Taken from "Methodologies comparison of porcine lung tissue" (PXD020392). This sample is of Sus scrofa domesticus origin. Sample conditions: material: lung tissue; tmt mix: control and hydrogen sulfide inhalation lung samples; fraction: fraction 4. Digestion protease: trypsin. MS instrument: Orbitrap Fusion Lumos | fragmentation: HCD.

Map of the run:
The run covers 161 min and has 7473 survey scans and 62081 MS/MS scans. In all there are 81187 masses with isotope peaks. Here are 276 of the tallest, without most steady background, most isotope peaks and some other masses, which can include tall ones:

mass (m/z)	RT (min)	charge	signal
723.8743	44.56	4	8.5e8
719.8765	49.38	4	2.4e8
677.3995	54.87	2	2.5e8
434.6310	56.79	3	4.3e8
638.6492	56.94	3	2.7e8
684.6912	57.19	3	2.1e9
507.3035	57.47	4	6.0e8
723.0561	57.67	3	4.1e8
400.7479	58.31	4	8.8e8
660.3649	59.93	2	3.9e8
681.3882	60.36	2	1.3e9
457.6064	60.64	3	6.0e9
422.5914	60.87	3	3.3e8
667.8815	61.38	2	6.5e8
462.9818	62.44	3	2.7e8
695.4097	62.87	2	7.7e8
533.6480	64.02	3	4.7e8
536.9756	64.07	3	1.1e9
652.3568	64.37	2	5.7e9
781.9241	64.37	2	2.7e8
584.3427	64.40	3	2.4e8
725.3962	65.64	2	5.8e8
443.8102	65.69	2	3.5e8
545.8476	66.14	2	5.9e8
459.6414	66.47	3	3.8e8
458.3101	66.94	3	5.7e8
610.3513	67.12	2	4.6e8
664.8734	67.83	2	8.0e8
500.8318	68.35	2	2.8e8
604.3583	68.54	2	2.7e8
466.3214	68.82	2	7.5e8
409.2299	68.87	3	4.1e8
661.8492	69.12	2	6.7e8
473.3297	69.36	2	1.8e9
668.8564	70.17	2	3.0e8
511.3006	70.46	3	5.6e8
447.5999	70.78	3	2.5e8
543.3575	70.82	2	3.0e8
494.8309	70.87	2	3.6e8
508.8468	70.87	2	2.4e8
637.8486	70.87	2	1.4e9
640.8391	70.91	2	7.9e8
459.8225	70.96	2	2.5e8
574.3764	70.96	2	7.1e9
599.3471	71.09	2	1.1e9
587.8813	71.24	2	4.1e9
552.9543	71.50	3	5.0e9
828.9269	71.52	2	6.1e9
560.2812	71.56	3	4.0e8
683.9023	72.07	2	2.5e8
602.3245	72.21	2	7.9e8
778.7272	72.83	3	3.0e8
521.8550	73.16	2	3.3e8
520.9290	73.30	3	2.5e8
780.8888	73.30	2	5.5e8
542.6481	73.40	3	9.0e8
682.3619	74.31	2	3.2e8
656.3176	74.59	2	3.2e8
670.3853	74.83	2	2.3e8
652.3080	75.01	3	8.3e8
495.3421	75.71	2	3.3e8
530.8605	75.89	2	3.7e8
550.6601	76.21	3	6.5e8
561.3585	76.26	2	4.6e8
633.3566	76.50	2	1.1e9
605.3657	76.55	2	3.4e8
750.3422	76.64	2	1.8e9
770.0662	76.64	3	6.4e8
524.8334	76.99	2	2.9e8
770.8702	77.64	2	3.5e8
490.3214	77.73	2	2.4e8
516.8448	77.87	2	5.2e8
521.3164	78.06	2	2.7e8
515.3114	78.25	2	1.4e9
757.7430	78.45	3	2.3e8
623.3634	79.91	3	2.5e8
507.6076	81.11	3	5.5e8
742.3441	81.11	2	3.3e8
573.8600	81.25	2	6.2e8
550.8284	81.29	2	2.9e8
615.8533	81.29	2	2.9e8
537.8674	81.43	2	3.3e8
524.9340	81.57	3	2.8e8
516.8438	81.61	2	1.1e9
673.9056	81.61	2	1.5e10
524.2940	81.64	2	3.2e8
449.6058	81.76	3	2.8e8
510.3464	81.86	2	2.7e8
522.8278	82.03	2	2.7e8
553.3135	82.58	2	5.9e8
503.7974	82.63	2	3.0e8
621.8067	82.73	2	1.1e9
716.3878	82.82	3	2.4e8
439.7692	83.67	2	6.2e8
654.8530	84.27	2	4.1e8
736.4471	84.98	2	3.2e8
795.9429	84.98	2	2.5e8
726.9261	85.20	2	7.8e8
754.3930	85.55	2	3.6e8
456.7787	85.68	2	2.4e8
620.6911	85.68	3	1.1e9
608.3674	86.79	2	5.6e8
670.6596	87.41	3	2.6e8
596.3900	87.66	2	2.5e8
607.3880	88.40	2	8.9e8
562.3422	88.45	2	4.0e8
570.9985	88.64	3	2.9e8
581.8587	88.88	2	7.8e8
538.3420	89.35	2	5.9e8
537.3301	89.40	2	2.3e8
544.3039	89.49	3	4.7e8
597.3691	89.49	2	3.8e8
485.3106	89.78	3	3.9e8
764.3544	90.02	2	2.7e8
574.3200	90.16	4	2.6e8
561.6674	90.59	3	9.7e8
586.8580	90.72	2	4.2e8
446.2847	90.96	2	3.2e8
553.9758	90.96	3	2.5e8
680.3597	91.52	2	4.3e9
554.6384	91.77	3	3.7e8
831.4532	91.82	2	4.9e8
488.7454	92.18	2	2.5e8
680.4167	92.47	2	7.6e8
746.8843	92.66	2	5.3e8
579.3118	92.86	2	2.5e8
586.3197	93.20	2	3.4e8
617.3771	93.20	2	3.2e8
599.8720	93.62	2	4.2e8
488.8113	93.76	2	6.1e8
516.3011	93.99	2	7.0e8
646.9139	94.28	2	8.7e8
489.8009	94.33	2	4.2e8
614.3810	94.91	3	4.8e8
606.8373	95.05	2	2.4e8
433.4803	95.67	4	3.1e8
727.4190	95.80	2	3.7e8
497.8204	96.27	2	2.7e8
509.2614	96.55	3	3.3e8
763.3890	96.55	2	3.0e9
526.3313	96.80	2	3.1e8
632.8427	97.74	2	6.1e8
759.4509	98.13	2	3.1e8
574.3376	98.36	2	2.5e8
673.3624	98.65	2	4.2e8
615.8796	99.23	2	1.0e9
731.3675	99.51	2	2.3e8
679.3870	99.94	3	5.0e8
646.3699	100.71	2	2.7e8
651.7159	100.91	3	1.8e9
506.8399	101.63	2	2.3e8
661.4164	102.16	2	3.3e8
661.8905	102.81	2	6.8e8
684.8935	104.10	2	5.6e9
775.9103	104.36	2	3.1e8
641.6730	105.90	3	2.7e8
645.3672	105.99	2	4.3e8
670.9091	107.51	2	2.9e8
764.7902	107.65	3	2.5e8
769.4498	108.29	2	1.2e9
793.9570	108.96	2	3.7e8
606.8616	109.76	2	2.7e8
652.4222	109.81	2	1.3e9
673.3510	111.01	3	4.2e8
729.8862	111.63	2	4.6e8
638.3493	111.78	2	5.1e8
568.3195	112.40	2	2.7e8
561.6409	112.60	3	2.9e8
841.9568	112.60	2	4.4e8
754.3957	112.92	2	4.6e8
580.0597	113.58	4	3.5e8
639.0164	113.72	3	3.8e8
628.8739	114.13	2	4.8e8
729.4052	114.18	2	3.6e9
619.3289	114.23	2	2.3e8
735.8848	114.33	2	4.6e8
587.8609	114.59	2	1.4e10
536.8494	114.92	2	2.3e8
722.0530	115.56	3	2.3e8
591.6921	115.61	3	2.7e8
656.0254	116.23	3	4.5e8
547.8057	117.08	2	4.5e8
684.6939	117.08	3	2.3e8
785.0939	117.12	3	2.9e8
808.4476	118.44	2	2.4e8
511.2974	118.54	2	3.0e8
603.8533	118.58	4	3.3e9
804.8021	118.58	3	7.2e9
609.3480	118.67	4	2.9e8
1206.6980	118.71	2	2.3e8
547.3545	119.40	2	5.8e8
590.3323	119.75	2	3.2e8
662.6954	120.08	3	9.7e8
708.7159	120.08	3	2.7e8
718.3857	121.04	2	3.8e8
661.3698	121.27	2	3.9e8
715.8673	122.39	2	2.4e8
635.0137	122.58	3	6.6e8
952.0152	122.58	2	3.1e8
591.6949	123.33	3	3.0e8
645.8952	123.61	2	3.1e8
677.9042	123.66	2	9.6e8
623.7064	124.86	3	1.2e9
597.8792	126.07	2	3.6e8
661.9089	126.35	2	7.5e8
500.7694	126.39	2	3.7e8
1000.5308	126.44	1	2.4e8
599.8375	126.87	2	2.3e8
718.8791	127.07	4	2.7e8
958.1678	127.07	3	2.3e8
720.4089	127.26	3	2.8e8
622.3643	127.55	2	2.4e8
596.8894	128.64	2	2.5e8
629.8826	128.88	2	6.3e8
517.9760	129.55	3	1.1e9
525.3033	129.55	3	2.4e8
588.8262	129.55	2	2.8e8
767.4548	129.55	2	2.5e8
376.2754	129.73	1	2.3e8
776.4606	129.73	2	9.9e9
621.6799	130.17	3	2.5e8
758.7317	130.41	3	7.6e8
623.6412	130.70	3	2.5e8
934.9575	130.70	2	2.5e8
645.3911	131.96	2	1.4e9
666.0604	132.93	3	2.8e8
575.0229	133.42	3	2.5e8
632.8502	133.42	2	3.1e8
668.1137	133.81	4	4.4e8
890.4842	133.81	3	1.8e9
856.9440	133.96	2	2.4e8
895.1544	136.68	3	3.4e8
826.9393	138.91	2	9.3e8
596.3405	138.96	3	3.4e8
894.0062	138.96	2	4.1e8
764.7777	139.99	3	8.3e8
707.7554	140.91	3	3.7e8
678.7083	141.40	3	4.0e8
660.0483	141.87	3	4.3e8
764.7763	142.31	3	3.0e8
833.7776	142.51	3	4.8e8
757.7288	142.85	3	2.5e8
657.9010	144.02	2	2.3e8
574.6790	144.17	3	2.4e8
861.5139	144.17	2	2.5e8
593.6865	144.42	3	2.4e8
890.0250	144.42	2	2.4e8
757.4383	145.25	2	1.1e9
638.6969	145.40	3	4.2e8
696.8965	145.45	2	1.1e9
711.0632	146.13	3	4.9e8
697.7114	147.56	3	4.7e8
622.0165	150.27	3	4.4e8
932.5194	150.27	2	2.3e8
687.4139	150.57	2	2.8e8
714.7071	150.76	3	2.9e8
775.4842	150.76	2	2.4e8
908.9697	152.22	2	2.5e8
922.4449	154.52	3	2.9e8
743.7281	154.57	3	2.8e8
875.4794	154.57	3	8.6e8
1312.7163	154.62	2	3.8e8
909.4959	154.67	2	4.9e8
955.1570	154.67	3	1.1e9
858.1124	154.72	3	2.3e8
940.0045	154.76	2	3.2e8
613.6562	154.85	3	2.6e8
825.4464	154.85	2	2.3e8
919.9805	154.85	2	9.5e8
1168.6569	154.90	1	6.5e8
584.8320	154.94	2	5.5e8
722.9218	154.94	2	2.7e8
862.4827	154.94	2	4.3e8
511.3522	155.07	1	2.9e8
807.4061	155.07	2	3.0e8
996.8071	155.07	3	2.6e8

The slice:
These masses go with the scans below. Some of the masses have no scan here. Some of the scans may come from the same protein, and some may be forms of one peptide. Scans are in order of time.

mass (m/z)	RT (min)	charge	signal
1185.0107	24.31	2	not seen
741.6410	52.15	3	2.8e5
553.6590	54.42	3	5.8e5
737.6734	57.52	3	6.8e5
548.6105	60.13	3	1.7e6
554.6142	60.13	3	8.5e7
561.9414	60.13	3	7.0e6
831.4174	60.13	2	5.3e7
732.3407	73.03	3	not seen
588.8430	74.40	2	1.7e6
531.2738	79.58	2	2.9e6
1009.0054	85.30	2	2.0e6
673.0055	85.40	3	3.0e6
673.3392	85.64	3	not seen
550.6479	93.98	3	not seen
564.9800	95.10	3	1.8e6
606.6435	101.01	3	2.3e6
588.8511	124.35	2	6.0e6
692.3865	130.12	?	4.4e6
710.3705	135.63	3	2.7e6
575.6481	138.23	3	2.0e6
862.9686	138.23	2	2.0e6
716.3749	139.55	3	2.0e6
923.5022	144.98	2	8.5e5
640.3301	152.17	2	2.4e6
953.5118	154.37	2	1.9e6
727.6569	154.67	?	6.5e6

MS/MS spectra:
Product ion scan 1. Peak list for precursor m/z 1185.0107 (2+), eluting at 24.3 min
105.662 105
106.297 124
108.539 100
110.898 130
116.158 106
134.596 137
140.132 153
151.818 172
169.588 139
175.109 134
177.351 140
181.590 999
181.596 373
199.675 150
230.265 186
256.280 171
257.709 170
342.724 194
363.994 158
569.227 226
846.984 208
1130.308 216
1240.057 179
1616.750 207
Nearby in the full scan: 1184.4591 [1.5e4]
Identified fragments: nothing assigned
Candidate peptides: unknown

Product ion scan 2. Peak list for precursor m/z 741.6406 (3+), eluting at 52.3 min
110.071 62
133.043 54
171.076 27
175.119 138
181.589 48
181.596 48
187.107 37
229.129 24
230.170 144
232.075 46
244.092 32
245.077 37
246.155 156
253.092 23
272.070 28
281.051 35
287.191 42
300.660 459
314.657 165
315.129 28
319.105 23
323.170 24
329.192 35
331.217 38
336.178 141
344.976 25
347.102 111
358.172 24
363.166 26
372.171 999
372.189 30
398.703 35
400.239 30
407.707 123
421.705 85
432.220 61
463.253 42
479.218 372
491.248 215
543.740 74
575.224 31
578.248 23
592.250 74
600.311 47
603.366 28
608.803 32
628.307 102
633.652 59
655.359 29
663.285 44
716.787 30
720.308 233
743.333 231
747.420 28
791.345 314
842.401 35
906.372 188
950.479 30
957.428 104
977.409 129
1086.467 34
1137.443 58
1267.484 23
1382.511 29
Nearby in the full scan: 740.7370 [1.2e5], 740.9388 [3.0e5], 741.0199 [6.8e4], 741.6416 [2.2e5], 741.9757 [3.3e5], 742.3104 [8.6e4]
Identified fragments:
- b4++, 372.171
- b6++, 479.218
- y8, 791.345
- y7, 720.308
- b4, 743.333
- b2, 491.248
- y9, 906.372
- b3++, 314.657
- y2, 246.155
- cleaved tag, 230.170
- y1, 175.119
- y10, 977.409
- int C(cam)AD, 347.102
- b6, 957.428
- b3, 628.307
- b5++, 421.705
- y5, 592.250
- b7++, 543.740
- immonium H, 110.071
- y4, 432.220
- y11, 1137.443
- immonium C(cam), 133.043
- a3, 600.311
- int C(cam)A, 232.075
- y6, 663.285
- a2, 463.253
- b1, 331.217
- int DE, 245.077
- b5, 842.401
- b7, 1086.467
- int DAG, 244.092
- y5-NH3, 575.224
- b10++, 716.787
- int ADAG, 315.129
- b4-H2O++, 363.166
- y3-NH3, 358.172
- y2-NH3, 229.129
- int HD, 253.092
Candidate peptides:
1. (tmt)-TC(cam)HDVDEC(cam)ADAGAC(cam)GEAR | 99%
Protein: Growth arrest-specific protein 6 (GAS6, A0A8D0ZS10)

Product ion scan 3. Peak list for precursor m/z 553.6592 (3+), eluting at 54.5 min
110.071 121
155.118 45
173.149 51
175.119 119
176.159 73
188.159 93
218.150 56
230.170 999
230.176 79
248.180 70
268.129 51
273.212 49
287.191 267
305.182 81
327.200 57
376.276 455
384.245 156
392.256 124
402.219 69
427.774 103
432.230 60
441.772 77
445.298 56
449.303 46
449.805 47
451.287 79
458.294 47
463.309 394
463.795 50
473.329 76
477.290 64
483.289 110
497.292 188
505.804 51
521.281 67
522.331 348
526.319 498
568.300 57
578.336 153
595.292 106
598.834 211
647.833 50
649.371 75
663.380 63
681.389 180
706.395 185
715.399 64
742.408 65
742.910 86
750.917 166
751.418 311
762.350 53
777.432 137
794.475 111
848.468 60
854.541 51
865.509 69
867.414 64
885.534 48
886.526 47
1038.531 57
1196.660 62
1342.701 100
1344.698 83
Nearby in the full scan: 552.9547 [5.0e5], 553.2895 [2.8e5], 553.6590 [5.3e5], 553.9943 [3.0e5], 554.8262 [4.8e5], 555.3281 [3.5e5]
Identified fragments:
- cleaved tag, 230.170
- y1, 376.276
- y2, 463.309
- b10++, 598.834
- b8-NH3++, 497.292
- y5, 706.395
- b4-NH3, 681.389
- y3, 578.336
- y6, 777.432
- b5-NH3, 794.475
- b2-NH3, 483.289
- b6++, 441.772
- y4, 649.371
- b6-NH3, 865.509
- b7++, 477.290
- b10, 1196.660
- y7, 848.468
- y2-H2O, 445.298
- b8++, 505.804
Candidate peptides:
1. (tmt)-NRPTLAAGAN(deam)SK(tmt) | 99%
Protein: Thymopoietin isoform alpha (A0A480K8F1)

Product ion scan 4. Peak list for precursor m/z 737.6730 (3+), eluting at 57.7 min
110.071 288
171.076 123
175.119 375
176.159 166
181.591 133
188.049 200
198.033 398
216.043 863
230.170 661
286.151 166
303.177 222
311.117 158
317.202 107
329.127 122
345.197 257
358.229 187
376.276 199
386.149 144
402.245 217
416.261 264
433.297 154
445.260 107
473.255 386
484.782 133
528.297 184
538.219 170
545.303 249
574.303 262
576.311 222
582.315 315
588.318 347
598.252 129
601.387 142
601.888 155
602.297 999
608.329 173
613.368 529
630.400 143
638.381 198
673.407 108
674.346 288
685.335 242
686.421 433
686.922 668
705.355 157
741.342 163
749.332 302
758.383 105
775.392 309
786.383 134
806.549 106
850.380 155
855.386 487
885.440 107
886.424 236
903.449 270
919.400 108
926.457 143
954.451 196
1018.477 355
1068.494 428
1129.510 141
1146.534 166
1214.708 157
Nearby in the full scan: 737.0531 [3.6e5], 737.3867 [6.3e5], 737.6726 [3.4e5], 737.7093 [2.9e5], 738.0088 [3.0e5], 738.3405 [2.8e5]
Identified fragments:
- b3, 602.297
- cleaved tag, 230.170
- b2, 473.255
- y1, 175.119
- y8, 1018.477
- y6, 775.392
- b4, 749.332
- y5, 674.346
- y7, 903.449
- y3, 416.261
- a3, 574.303
- b1, 345.197
- y4, 545.303
- b4-CH4SO, 685.335
- y7-NH3, 886.424
- y2, 303.177
- y2-NH3, 286.151
- y9, 1146.534
- b5, 850.380
- y9-NH3, 1129.510
- b5-CH4SO, 786.383
- b6-H2O, 919.400
- a2, 445.260
- y7-H2O, 885.440
- a1, 317.202
Candidate peptides:
1. (tmt)-DQEM(ox)TSQQDQTEELQR | 99%
Protein: Centrosomal protein 250 (CEP250, I3L568)

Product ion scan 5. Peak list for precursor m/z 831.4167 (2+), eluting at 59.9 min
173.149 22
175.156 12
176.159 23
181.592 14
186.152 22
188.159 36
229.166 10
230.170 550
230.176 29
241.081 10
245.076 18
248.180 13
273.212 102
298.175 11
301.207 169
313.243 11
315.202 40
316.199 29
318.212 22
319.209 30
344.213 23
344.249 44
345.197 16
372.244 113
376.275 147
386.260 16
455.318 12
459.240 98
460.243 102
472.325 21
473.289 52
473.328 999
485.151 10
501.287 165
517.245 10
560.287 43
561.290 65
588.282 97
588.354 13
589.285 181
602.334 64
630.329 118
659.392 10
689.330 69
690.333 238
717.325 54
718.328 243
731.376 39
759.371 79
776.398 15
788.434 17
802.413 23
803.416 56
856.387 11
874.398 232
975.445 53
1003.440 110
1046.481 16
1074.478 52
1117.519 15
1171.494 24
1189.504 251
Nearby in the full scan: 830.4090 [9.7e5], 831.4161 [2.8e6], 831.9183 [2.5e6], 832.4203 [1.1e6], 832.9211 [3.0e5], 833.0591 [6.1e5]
Identified fragments:
- y2, 473.328
- cleaved tag, 230.170
- b9, 1189.504
- b6, 874.398
- b1, 301.207
- b3, 501.287
- y1, 376.275
- b4, 630.329
- b2, 372.244
- b7, 1003.440
- a1, 273.212
- b5, 759.371
- a4, 602.334
- a7, 975.445
- b8, 1074.478
- a3, 473.289
- a2, 344.249
- a5, 731.376
- b9-H2O, 1171.494
- int ED, 245.076
- y5, 788.434
- a8, 1046.481
- y3, 588.354
- y2-H2O, 455.318
- b6-H2O, 856.387
- y4, 659.392
Candidate peptides:
1. (tmt)-AAEEEDEADPK(tmt) | 99%
Protein: Parathymosin (PTMS, A0A8D0RK83)

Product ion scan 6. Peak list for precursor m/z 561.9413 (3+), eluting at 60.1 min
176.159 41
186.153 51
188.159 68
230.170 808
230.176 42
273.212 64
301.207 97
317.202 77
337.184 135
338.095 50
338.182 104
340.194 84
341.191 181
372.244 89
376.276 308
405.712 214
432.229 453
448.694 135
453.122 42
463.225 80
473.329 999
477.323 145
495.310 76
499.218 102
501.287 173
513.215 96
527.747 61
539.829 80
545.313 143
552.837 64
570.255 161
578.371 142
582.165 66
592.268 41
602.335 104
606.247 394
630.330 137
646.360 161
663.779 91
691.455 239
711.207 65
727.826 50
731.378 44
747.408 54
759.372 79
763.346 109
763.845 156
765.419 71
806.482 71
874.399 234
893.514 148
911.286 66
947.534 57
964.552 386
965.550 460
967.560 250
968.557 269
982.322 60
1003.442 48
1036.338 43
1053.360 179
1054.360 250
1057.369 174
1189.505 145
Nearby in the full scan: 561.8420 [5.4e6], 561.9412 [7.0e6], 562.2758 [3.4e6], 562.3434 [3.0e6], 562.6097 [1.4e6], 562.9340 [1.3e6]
Identified fragments: nothing assigned
Candidate peptides: no reliable match

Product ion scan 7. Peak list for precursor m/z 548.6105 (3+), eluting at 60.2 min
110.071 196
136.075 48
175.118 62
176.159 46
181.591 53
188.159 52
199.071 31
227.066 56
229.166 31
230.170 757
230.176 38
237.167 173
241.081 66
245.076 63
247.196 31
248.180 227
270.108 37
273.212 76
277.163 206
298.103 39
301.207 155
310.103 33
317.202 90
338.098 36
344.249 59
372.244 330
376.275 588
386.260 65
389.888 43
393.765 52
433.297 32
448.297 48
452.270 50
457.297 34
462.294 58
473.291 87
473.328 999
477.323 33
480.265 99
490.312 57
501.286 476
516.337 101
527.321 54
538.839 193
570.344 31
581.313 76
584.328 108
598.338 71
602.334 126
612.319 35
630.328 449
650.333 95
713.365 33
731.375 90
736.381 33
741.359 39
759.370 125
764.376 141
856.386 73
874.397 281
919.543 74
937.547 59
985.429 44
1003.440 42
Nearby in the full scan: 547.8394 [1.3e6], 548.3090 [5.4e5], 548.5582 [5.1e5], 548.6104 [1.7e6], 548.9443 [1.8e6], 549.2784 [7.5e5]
Compared with scan 5, this peptide measures about 18.01 Da lighter. Recurring here: scan 5's b2, b3, b4, b5, b6, b7, y1 and y2. Shifted by that mass: that scan's y3 to 570.344.
Identified fragments:
- y2, 473.328
- cleaved tag, 230.170
- y1, 376.275
- b3, 501.286
- b4, 630.328
- b2, 372.244
- b6, 874.397
- y3-NH3++, 277.163
- y2++, 237.167
- b1, 301.207
- a4, 602.334
- b5, 759.370
- a5, 731.375
- a3, 473.291
- a1, 273.212
- b6-H2O, 856.386
- int ED, 245.076
- a2, 344.249
- int ED-H2O, 227.066
- b7-H2O, 985.429
- b7, 1003.440
- int EAD(-h2o), 298.103
- b5-H2O, 741.359
- b4-H2O, 612.319
- y3, 570.344
Candidate peptides:
1. (tmt)-AAEEEDEAD(-h2o)PK(tmt) | 85%
Protein: Parathymosin (PTMS, A0A8D0RK83)

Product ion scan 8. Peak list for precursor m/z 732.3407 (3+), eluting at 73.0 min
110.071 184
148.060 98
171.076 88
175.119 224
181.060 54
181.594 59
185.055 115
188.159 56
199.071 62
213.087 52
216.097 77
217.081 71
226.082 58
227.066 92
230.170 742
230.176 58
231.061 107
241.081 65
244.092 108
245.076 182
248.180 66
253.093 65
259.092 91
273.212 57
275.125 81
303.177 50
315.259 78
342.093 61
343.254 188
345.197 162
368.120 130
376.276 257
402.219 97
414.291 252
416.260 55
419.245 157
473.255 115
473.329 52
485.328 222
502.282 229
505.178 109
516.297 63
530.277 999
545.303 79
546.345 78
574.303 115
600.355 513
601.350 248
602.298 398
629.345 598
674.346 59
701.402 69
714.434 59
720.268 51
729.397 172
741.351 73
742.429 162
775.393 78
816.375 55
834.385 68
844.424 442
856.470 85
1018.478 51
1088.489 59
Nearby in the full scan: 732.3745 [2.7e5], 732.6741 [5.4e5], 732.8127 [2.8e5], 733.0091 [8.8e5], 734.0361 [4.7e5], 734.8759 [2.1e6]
Compared with scan 4, this peptide measures about 16.00 Da lighter. Shared peaks include that scan's b3, y1, y2, y3, y4, y5, y6 and y8. Moved by the same mass: scan 4's b5 to 834.385.
Identified fragments:
- cleaved tag, 230.170
- b3, 602.298
- y1, 175.119
- b1, 345.197
- b2, 473.255
- a3, 574.303
- y4, 545.303
- y6, 775.393
- b5, 834.385
- y5, 674.346
- b5-H2O, 816.375
- y3, 416.260
- y8, 1018.478
- y2, 303.177
Candidate peptides:
1. (tmt)-DQEMTSQQDQTEELQR | 99%
Protein: Centrosomal protein 250 (CEP250, I3L568)

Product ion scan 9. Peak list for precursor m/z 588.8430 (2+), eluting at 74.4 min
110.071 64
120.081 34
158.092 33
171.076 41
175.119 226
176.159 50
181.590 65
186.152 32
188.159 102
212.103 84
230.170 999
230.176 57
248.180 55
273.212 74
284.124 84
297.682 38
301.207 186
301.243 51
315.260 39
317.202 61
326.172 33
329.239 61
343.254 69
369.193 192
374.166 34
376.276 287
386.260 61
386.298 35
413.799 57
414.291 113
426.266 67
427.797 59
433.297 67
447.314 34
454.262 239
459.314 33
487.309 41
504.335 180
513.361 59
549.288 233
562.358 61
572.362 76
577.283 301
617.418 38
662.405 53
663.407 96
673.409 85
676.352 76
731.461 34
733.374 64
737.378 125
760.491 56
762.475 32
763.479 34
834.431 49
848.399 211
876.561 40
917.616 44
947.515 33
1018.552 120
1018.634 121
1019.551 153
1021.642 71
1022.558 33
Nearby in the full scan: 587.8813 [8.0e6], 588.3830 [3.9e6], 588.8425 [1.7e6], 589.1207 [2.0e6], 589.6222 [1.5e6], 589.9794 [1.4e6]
Identified fragments:
- cleaved tag, 230.170
- y1, 175.119
- b4, 673.409
- b3, 572.362
- b1, 343.254
- y7, 834.431
- a1, 315.260
- y3-NH3, 374.166
- y1-NH3, 158.092
Candidate peptides:
1. (tmt)-LTQTLSER | 90%
Protein: Centrosomal protein 250 (CEP250, I3L568)

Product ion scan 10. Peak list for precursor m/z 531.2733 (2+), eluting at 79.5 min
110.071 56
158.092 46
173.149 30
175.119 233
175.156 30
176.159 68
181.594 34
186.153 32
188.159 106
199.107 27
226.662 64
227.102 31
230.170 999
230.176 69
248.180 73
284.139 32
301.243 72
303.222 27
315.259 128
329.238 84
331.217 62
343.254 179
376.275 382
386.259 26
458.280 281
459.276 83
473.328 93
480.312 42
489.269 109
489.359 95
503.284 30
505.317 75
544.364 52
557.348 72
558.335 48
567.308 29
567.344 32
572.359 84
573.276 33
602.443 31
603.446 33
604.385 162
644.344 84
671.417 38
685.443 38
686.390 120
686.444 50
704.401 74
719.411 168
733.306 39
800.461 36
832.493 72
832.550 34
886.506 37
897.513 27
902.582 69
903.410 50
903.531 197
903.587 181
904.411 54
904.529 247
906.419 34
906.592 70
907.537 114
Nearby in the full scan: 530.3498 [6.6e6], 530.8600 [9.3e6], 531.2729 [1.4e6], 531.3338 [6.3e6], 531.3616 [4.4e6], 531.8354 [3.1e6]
Identified fragments: nothing assigned
Candidate peptides: no reliable match
Several fragments fit a peptide of similar m/z: (tmt)-LHSQPELAAQLR [z=3] - y1 175.119, b2 480.312, y5 558.335, b3 567.344, y6 671.417, y7 800.461, y8 897.513

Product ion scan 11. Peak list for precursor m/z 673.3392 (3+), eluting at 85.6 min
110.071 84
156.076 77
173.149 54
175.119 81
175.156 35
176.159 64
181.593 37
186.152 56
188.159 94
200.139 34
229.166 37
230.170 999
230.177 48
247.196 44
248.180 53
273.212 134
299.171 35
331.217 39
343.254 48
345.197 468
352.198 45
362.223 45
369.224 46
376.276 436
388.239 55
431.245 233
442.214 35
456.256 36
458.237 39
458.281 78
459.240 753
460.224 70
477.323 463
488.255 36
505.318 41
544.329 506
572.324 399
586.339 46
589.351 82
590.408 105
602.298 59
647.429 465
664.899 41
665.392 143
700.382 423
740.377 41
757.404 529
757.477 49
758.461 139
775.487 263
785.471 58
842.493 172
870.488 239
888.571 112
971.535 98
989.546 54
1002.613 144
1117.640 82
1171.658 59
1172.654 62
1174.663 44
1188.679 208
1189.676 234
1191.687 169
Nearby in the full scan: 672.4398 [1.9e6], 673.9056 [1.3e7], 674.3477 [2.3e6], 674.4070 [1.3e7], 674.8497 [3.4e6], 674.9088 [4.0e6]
Identified fragments: nothing assigned
Candidate peptides: none found

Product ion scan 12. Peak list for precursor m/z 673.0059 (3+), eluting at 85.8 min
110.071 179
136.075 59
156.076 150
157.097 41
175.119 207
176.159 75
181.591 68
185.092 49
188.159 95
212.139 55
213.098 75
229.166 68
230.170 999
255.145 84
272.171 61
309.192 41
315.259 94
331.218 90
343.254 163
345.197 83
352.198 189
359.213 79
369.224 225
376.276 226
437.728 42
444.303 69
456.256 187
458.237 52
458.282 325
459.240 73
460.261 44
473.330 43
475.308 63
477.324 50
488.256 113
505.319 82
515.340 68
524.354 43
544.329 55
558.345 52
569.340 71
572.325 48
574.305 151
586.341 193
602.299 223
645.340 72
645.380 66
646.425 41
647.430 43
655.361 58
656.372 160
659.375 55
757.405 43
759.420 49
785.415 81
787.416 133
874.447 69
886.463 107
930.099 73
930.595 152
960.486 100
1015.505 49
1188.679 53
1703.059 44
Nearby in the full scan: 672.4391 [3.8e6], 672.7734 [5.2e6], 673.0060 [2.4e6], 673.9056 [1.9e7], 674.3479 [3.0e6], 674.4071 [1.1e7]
Identified fragments:
- cleaved tag, 230.170
- b2, 458.282
- y3, 369.224
- y1, 175.119
- b3, 586.341
- y3-NH3, 352.198
- y4, 456.256
- b1, 343.254
- y6, 656.372
- b5, 787.416
- y8, 886.463
- a1, 315.259
- y2-NH3, 255.145
- y7, 785.415
- y5, 569.340
- b6, 874.447
- y2, 272.171
- b4-H2O, 655.361
- a3, 558.345
- a5, 759.420
- y9, 1015.505
Candidate peptides:
1. (tmt)-IDQSNSQETESLSPPR | 99%
Protein: Thymopoietin isoform alpha (A0A480K8F1)

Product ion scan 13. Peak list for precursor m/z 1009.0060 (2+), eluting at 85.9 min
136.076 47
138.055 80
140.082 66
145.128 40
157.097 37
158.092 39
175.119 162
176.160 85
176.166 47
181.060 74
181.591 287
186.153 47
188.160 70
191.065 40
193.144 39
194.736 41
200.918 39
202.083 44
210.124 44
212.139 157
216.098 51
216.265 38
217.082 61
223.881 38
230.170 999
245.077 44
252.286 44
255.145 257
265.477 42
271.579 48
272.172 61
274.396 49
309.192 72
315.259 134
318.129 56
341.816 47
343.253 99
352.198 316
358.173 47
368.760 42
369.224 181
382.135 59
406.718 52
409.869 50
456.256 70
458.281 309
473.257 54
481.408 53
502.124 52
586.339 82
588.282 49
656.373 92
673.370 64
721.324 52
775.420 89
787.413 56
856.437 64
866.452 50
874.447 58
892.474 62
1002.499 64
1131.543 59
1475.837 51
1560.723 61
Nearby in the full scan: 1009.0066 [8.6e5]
Same neutral mass as scan 12, at another charge and at about the same time. The peaks in common include that scan's b3, b5, b6, y1, y2, y3, y4 and y6.
Identified fragments:
- cleaved tag, 230.170
- y3-NH3, 352.198
- b2, 458.281
- y2-NH3, 255.145
- y3, 369.224
- y1, 175.119
- a1, 315.259
- b1, 343.253
- y6, 656.373
- b3, 586.339
- y4, 456.256
- b4, 673.370
- b7, 1002.499
- b6-H2O, 856.437
- y2, 272.172
- b8, 1131.543
- b6, 874.447
- b5, 787.413
- int TES, 318.129
- y1-NH3, 158.092
Candidate peptides:
1. (tmt)-IDQSNSQETESLSPPR | 99%
Protein: Thymopoietin isoform alpha (A0A480K8F1)

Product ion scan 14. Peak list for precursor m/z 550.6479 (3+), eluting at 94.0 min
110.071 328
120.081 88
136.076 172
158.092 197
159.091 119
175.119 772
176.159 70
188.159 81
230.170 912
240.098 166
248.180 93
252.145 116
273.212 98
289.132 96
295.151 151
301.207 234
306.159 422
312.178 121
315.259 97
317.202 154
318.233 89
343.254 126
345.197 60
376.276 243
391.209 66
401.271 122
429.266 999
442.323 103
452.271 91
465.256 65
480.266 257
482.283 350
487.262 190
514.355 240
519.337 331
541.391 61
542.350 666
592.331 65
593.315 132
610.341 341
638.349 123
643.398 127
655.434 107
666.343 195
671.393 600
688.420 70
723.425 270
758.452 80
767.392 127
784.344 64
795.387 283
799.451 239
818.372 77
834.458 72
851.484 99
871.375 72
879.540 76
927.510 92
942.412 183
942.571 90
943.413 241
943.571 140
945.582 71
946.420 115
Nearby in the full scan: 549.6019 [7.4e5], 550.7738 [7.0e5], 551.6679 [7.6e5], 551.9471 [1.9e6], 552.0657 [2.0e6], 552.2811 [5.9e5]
Identified fragments:
- b2, 429.266
- cleaved tag, 230.170
- y1, 175.119
- b3, 542.350
- b4, 671.393
- y4, 482.283
- y5, 610.341
- immonium H, 110.071
- y6, 723.425
- a3, 514.355
- b5, 799.451
- b1, 301.207
- y1-NH3, 158.092
- y2-NH3, 295.151
- y5-NH3, 593.315
- a4, 643.398
- a2, 401.271
- y2, 312.178
- y7, 851.484
- a1, 273.212
- b6, 927.510
- y7-NH3, 834.458
- y4-NH3, 465.256
Candidate peptides:
1. (tmt)-AQLEQQLQGLHR | 99%
Protein: Centrosomal protein 250 (CEP250, I3L568)

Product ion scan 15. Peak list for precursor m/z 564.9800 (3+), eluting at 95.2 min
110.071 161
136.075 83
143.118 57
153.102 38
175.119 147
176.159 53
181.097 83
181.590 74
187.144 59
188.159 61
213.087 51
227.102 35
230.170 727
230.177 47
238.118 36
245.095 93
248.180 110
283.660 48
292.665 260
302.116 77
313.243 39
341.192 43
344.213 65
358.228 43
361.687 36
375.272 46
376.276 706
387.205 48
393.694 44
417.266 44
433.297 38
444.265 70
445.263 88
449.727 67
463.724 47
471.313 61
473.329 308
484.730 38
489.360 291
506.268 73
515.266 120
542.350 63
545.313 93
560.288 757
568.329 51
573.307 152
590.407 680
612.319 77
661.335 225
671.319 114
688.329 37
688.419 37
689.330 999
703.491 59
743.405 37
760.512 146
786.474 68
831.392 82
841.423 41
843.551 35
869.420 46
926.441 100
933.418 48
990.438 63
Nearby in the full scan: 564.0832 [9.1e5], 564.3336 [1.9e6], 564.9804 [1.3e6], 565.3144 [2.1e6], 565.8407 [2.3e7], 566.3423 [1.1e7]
Identified fragments:
- b4, 689.330
- b3, 560.288
- cleaved tag, 230.170
- y1, 376.276
- y3, 590.407
- y2, 489.360
- a4, 661.335
- y5, 760.512
- b4-H2O, 671.319
- b7-CH4SO, 926.441
- int PM(ox), 245.095
- b2, 445.263
- int PM(ox)G, 302.116
- b1, 344.213
- b7, 990.438
- y4, 703.491
- b6, 933.418
- b6-CH4SO, 869.420
- a2, 417.266
- int EP, 227.102
- y6-CH4SO, 843.551
Candidate peptides:
1. (tmt)-NTDEPM(ox)GITLK(tmt) | 99%
Protein: Peripheral plasma membrane protein CASK (A0A8D0U9M3)

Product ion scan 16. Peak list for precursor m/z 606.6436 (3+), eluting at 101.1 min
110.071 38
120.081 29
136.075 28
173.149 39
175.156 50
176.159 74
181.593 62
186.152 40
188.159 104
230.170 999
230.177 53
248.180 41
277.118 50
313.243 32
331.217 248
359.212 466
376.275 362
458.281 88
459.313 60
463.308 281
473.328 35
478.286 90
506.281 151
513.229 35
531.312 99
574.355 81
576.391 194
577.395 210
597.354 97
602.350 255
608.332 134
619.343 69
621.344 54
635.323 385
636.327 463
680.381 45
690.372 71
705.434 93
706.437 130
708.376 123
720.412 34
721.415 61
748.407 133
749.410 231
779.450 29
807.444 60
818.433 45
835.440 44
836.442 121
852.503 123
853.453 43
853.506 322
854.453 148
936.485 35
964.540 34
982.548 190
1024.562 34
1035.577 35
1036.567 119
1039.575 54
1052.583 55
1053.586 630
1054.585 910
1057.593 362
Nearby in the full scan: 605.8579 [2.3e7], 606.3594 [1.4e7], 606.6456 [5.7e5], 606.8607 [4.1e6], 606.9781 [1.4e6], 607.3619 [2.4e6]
Identified fragments:
- cleaved tag, 230.170
- y1, 376.275
- y2-NH3, 506.281
- b4, 708.376
- b2, 458.281
- b4-H2O, 690.372
- y3-CH4SO, 619.343
- b5, 807.444
- y2-CH4SO, 459.313
- b3, 621.344
- a4, 680.381
- y5-CH4SO, 818.433
- b6, 936.485
- a5, 779.450
- immonium Y, 136.075
Candidate peptides:
1. (tmt)-IDYSVEQAC(cam)M(ox)K(tmt) | 90%
Protein: Syntaxin-16 (STX16, A0A8D2BLI7)

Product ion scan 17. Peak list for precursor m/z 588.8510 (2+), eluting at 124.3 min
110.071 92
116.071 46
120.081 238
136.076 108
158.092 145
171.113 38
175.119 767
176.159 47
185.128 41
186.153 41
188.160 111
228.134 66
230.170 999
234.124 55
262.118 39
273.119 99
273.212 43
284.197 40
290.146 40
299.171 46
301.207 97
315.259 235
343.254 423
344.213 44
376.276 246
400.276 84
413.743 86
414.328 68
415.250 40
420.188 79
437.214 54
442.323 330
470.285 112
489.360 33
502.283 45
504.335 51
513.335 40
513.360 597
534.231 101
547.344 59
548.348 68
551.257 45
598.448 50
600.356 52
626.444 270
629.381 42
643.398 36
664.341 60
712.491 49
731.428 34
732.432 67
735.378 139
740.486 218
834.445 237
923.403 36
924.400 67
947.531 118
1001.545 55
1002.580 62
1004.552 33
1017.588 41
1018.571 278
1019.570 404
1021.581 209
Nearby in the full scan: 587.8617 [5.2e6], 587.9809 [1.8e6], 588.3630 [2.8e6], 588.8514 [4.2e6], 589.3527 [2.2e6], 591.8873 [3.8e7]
Identified fragments:
- cleaved tag, 230.170
- y1, 175.119
- b3, 513.360
- b1, 343.254
- b2, 442.323
- b4, 626.444
- immonium F, 120.081
- y7, 834.445
- a1, 315.259
- b5, 740.486
- y1-NH3, 158.092
- y6, 735.378
- y4-NH3, 534.231
- y2-NH3, 273.119
- y3-NH3, 420.188
- a2, 414.328
- int LN, 228.134
- b7, 1002.580
- y5, 664.341
- int NF-CO, 234.124
- y3, 437.214
- a4, 598.448
- a5, 712.491
- int ALN, 299.171
- y4, 551.257
- int AL, 185.128
- int VAL, 284.197
- y2, 290.146
- int NF, 262.118
- int VA, 171.113
Candidate peptides:
1. (tmt)-LVALNFDR | 99%
Protein: Small ribosomal subunit protein bS16m (MRPS16, A0A8D1RTL9)

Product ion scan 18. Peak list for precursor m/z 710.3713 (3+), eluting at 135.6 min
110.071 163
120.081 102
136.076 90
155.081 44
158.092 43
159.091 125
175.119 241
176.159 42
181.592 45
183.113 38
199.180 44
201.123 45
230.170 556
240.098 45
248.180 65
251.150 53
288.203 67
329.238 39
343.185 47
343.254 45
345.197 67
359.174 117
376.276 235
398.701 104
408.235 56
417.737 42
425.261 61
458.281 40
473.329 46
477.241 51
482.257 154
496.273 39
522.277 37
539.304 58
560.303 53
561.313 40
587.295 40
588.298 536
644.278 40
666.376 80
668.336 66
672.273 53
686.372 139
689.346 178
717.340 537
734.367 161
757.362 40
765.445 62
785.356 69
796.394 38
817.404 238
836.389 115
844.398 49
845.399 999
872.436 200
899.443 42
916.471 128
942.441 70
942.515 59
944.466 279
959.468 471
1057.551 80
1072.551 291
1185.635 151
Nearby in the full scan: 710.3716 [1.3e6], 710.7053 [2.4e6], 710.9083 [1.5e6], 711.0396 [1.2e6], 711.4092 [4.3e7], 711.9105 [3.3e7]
Identified fragments:
- b6, 845.399
- cleaved tag, 230.170
- b5, 717.340
- b4, 588.298
- y8, 959.468
- y9, 1072.551
- b7, 944.466
- y1, 175.119
- a6, 817.404
- y7, 872.436
- a5, 689.346
- immonium H, 110.071
- y10, 1185.635
- y5, 686.372
- a7, 916.471
- immonium F, 120.081
- b8, 1057.551
- y8-NH3, 942.441
- y2, 288.203
- y3, 425.261
- y4, 539.304
- y3-NH3, 408.235
- int HL, 251.150
- a4, 560.303
- int LS, 201.123
- y1-NH3, 158.092
- int LS-H2O, 183.113
- y4-NH3, 522.277
Candidate peptides:
1. (tmt)-FD(-h2o)GGEQVLLSGEFNHLR | 85%
Protein: 2,4-dienoyl-CoA reductase [(3E)-enoyl-CoA-producing], mitochondrial (DECR1, A0A4X1UDE2)

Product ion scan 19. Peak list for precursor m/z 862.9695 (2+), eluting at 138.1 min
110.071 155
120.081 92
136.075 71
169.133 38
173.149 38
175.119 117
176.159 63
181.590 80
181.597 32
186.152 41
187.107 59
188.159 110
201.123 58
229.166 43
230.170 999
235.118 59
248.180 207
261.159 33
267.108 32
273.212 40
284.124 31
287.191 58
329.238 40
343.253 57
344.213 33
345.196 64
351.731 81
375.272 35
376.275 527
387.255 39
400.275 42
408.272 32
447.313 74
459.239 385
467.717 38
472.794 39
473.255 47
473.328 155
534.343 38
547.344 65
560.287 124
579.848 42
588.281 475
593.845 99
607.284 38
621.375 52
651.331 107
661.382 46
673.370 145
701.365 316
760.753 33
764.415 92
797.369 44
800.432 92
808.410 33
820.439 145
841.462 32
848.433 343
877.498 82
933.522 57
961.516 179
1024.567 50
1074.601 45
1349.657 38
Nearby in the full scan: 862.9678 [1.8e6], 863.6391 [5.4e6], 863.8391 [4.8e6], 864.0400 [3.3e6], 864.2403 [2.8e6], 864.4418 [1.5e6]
Identified fragments:
- cleaved tag, 230.170
- y1, 376.275
- b4, 588.281
- b3, 459.239
- b6, 848.433
- b5, 701.365
- b7, 961.516
- a5, 673.370
- a6, 820.439
- a4, 560.287
- y3, 651.331
- immonium F, 120.081
- y4, 764.415
- y5, 877.498
- b1, 287.191
- a7, 933.522
- y6, 1024.567
- b8, 1074.601
- b10, 1349.657
- int IF, 261.159
- b2, 344.213
Candidate peptides:
1. (tmt)-GGDEIFLLC(cam)DK(tmt) | 99%
Protein: RELA proto-oncogene, NF-kB subunit (RELA, A0A8D0VX84)

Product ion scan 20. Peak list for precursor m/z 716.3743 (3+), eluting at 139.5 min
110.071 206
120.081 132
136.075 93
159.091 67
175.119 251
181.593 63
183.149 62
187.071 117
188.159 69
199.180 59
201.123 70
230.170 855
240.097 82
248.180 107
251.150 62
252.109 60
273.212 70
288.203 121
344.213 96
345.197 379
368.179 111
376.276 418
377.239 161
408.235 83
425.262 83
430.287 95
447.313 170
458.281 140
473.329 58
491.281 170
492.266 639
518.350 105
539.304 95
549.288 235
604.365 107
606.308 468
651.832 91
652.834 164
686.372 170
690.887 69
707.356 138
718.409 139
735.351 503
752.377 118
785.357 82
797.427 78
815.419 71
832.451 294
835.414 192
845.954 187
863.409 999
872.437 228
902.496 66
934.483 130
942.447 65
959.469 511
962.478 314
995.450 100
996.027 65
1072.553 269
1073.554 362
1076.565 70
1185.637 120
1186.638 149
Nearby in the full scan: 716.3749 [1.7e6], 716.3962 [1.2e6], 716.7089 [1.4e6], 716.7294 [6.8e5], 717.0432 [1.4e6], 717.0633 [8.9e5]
Against scan 18, the neutral mass is about 18.01 Da heavier. The peaks in common include that scan's y2, y3, y4, y5, y7, y8, y9 and y10. Moved by the same mass: scan 18's b4 to 606.308, b5 to 735.351, b6 to 863.409, b7 to 962.478.
Identified fragments:
- b6, 863.409
- cleaved tag, 230.170
- b2, 492.266
- y8, 959.469
- b5, 735.351
- b4, 606.308
- b7, 962.478
- y9, 1072.553
- y1, 175.119
- b3, 549.288
- y7, 872.437
- immonium H, 110.071
- a6, 835.414
- y5, 686.372
- b1, 377.239
- y10 isotope, 1186.638
- a5, 707.356
- immonium F, 120.081
- a7, 934.483
- y2, 288.203
- y10, 1185.637
- int GE, 187.071
- y4, 539.304
- y3-NH3, 408.235
- y3, 425.262
- y6, 815.419
- int LS, 201.123
- y8-NH3, 942.447
- int HL, 251.150
- int NH, 252.109
Candidate peptides:
1. (tmt)-FDGGEQVLLSGEFNHLR | 99%
Protein: 2,4-dienoyl-CoA reductase [(3E)-enoyl-CoA-producing], mitochondrial (DECR1, A0A4X1UDE2)

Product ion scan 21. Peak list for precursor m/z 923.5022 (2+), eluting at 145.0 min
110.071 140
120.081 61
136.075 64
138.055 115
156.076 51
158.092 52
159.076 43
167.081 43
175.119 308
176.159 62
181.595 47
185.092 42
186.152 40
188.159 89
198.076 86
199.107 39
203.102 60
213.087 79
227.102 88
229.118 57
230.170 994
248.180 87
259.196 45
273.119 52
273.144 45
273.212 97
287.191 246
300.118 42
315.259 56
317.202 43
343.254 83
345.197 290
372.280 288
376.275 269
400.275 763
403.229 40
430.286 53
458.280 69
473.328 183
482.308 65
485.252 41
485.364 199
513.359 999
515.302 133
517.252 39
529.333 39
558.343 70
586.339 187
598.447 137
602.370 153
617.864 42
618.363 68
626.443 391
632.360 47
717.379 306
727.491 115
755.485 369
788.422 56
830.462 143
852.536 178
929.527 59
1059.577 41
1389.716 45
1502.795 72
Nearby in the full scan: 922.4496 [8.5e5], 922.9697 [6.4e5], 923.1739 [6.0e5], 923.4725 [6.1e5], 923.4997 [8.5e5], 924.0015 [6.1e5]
Identified fragments:
- cleaved tag, 230.170
- y1, 175.119
- b5, 717.379
- b1, 345.197
- b4, 586.339
- b6, 830.462
- b3, 515.302
- a4, 558.343
- b2, 458.280
- b7, 929.527
- y7, 788.422
- a2, 430.286
- y1-NH3, 158.092
- y2-NH3, 273.119
- a1, 317.202
- y3, 403.229
Candidate peptides:
1. (tmt)-DLGAMIVEQGTVLDR | 99%
Protein: Syntaxin-16 (STX16, A0A8D2BLI7)

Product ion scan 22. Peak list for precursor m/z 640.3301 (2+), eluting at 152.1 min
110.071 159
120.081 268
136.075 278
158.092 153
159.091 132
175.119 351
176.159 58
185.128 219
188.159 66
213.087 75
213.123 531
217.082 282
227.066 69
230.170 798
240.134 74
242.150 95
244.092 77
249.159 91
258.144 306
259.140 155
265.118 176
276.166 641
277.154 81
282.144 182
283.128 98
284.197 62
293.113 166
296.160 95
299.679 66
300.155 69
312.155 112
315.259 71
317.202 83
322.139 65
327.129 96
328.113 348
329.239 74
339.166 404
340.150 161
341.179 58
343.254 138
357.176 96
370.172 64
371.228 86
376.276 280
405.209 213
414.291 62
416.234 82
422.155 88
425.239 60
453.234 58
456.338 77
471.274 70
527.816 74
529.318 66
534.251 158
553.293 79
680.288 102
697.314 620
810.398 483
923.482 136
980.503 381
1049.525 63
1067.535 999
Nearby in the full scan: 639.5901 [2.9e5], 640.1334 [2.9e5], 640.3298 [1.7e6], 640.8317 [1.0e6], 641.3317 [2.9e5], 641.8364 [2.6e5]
Identified fragments: nothing assigned
Candidate peptides: unknown

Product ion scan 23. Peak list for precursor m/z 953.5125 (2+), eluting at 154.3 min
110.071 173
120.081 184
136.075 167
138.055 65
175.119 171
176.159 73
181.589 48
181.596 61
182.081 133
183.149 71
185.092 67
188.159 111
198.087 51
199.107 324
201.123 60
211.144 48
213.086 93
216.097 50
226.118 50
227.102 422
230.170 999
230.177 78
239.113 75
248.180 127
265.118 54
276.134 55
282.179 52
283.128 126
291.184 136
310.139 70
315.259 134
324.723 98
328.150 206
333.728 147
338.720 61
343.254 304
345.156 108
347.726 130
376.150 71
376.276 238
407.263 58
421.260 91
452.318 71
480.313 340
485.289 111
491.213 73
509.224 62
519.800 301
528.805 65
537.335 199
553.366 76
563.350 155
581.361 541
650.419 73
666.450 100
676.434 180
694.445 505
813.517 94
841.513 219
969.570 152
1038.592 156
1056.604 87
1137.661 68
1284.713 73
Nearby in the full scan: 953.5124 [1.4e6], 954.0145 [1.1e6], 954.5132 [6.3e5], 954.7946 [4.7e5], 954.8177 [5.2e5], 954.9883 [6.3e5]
Identified fragments:
- cleaved tag, 230.170
- b3, 581.361
- b4, 694.445
- int PE, 227.102
- b2, 480.313
- int PE-CO, 199.107
- b1, 343.254
- b7-H2O++, 519.800
- b5, 841.513
- int PET, 328.150
- immonium F, 120.081
- b4-H2O, 676.434
- immonium H, 110.071
- immonium Y, 136.075
- b7-H2O, 1038.592
- b3-H2O, 563.350
- b6, 969.570
- a1, 315.259
- y1, 182.081
- y2, 283.128
- a4, 666.450
- a5, 813.517
- b7, 1056.604
- a3, 553.366
- int HT, 239.113
- b9, 1284.713
- y4-H2O, 491.213
- a2, 452.318
- int LP-CO, 183.149
- int PET-H2O, 310.139
- b8-H2O, 1137.661
- b7++, 528.805
- y4, 509.224
- int FQ, 276.134
- y2-H2O, 265.118
- int QS-H2O, 198.087
- int QS, 216.097
- int LP, 211.144
Candidate peptides:
1. (tmt)-LHTIFQSVELPETY | 99%
Protein: Short-chain specific acyl-CoA dehydrogenase, mitochondrial (UNC119B, A0A4X1T6Q8)

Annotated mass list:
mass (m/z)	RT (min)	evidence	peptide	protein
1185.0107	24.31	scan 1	unassigned	-
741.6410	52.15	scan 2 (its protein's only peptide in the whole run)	(tmt)-TC(cam)HDVDEC(cam)ADAGAC(cam)GEAR	GAS6 (rests on one peptide)
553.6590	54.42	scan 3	(tmt)-NRPTLAAGAN(deam)SK(tmt)	Thymopoietin isoform alpha (A0A480K8F1)
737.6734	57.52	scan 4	(tmt)-DQEM(ox)TSQQDQTEELQR	CEP250
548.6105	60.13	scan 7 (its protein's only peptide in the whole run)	(tmt)-AAEEEDEAD(-h2o)PK(tmt)	PTMS (rests on one peptide)
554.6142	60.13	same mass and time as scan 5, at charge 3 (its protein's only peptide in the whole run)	(tmt)-AAEEEDEADPK(tmt)	PTMS (rests on one peptide)
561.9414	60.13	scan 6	unassigned	-
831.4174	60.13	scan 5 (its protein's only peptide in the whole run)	(tmt)-AAEEEDEADPK(tmt)	PTMS (rests on one peptide)
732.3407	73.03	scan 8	(tmt)-DQEMTSQQDQTEELQR	CEP250
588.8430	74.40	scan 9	(tmt)-LTQTLSER	CEP250
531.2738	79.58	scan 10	unassigned	-
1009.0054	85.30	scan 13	(tmt)-IDQSNSQETESLSPPR	Thymopoietin isoform alpha (A0A480K8F1)
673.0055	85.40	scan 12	(tmt)-IDQSNSQETESLSPPR	Thymopoietin isoform alpha (A0A480K8F1)
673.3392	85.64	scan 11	unassigned	-
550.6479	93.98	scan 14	(tmt)-AQLEQQLQGLHR	CEP250
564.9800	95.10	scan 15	(tmt)-NTDEPM(ox)GITLK(tmt)	Peripheral plasma membrane protein CASK (A0A8D0U9M3)
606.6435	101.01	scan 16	(tmt)-IDYSVEQAC(cam)M(ox)K(tmt)	STX16
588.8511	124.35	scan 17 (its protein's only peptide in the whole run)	(tmt)-LVALNFDR	MRPS16 (rests on one peptide)
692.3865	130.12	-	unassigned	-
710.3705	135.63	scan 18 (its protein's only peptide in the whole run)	(tmt)-FD(-h2o)GGEQVLLSGEFNHLR	DECR1 (rests on one peptide)
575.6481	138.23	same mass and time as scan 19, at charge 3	(tmt)-GGDEIFLLC(cam)DK(tmt)	RELA
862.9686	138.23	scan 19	(tmt)-GGDEIFLLC(cam)DK(tmt)	RELA
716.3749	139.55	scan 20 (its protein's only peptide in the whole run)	(tmt)-FDGGEQVLLSGEFNHLR	DECR1 (rests on one peptide)
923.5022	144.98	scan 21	(tmt)-DLGAMIVEQGTVLDR	STX16
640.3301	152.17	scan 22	unassigned	-
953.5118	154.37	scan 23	(tmt)-LHTIFQSVELPETY	UNC119B
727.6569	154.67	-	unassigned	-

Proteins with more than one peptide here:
- Scans 3, 12 and 13: 2 peptides of Thymopoietin isoform alpha (A0A480K8F1). These scans cover residues 78-89 and 440-455 of its 722 residues.
- Scans 4, 8, 9 and 14: 3 peptides of Centrosomal protein 250 (CEP250, I3L568). These scans cover residues 1426-1433, 1629-1644 and 1753-1764 of its 2440 residues.
- Scans 16 and 21: 2 peptides of Syntaxin-16 (STX16, A0A8D2BLI7). These scans cover residues 257-282 of its 326 residues.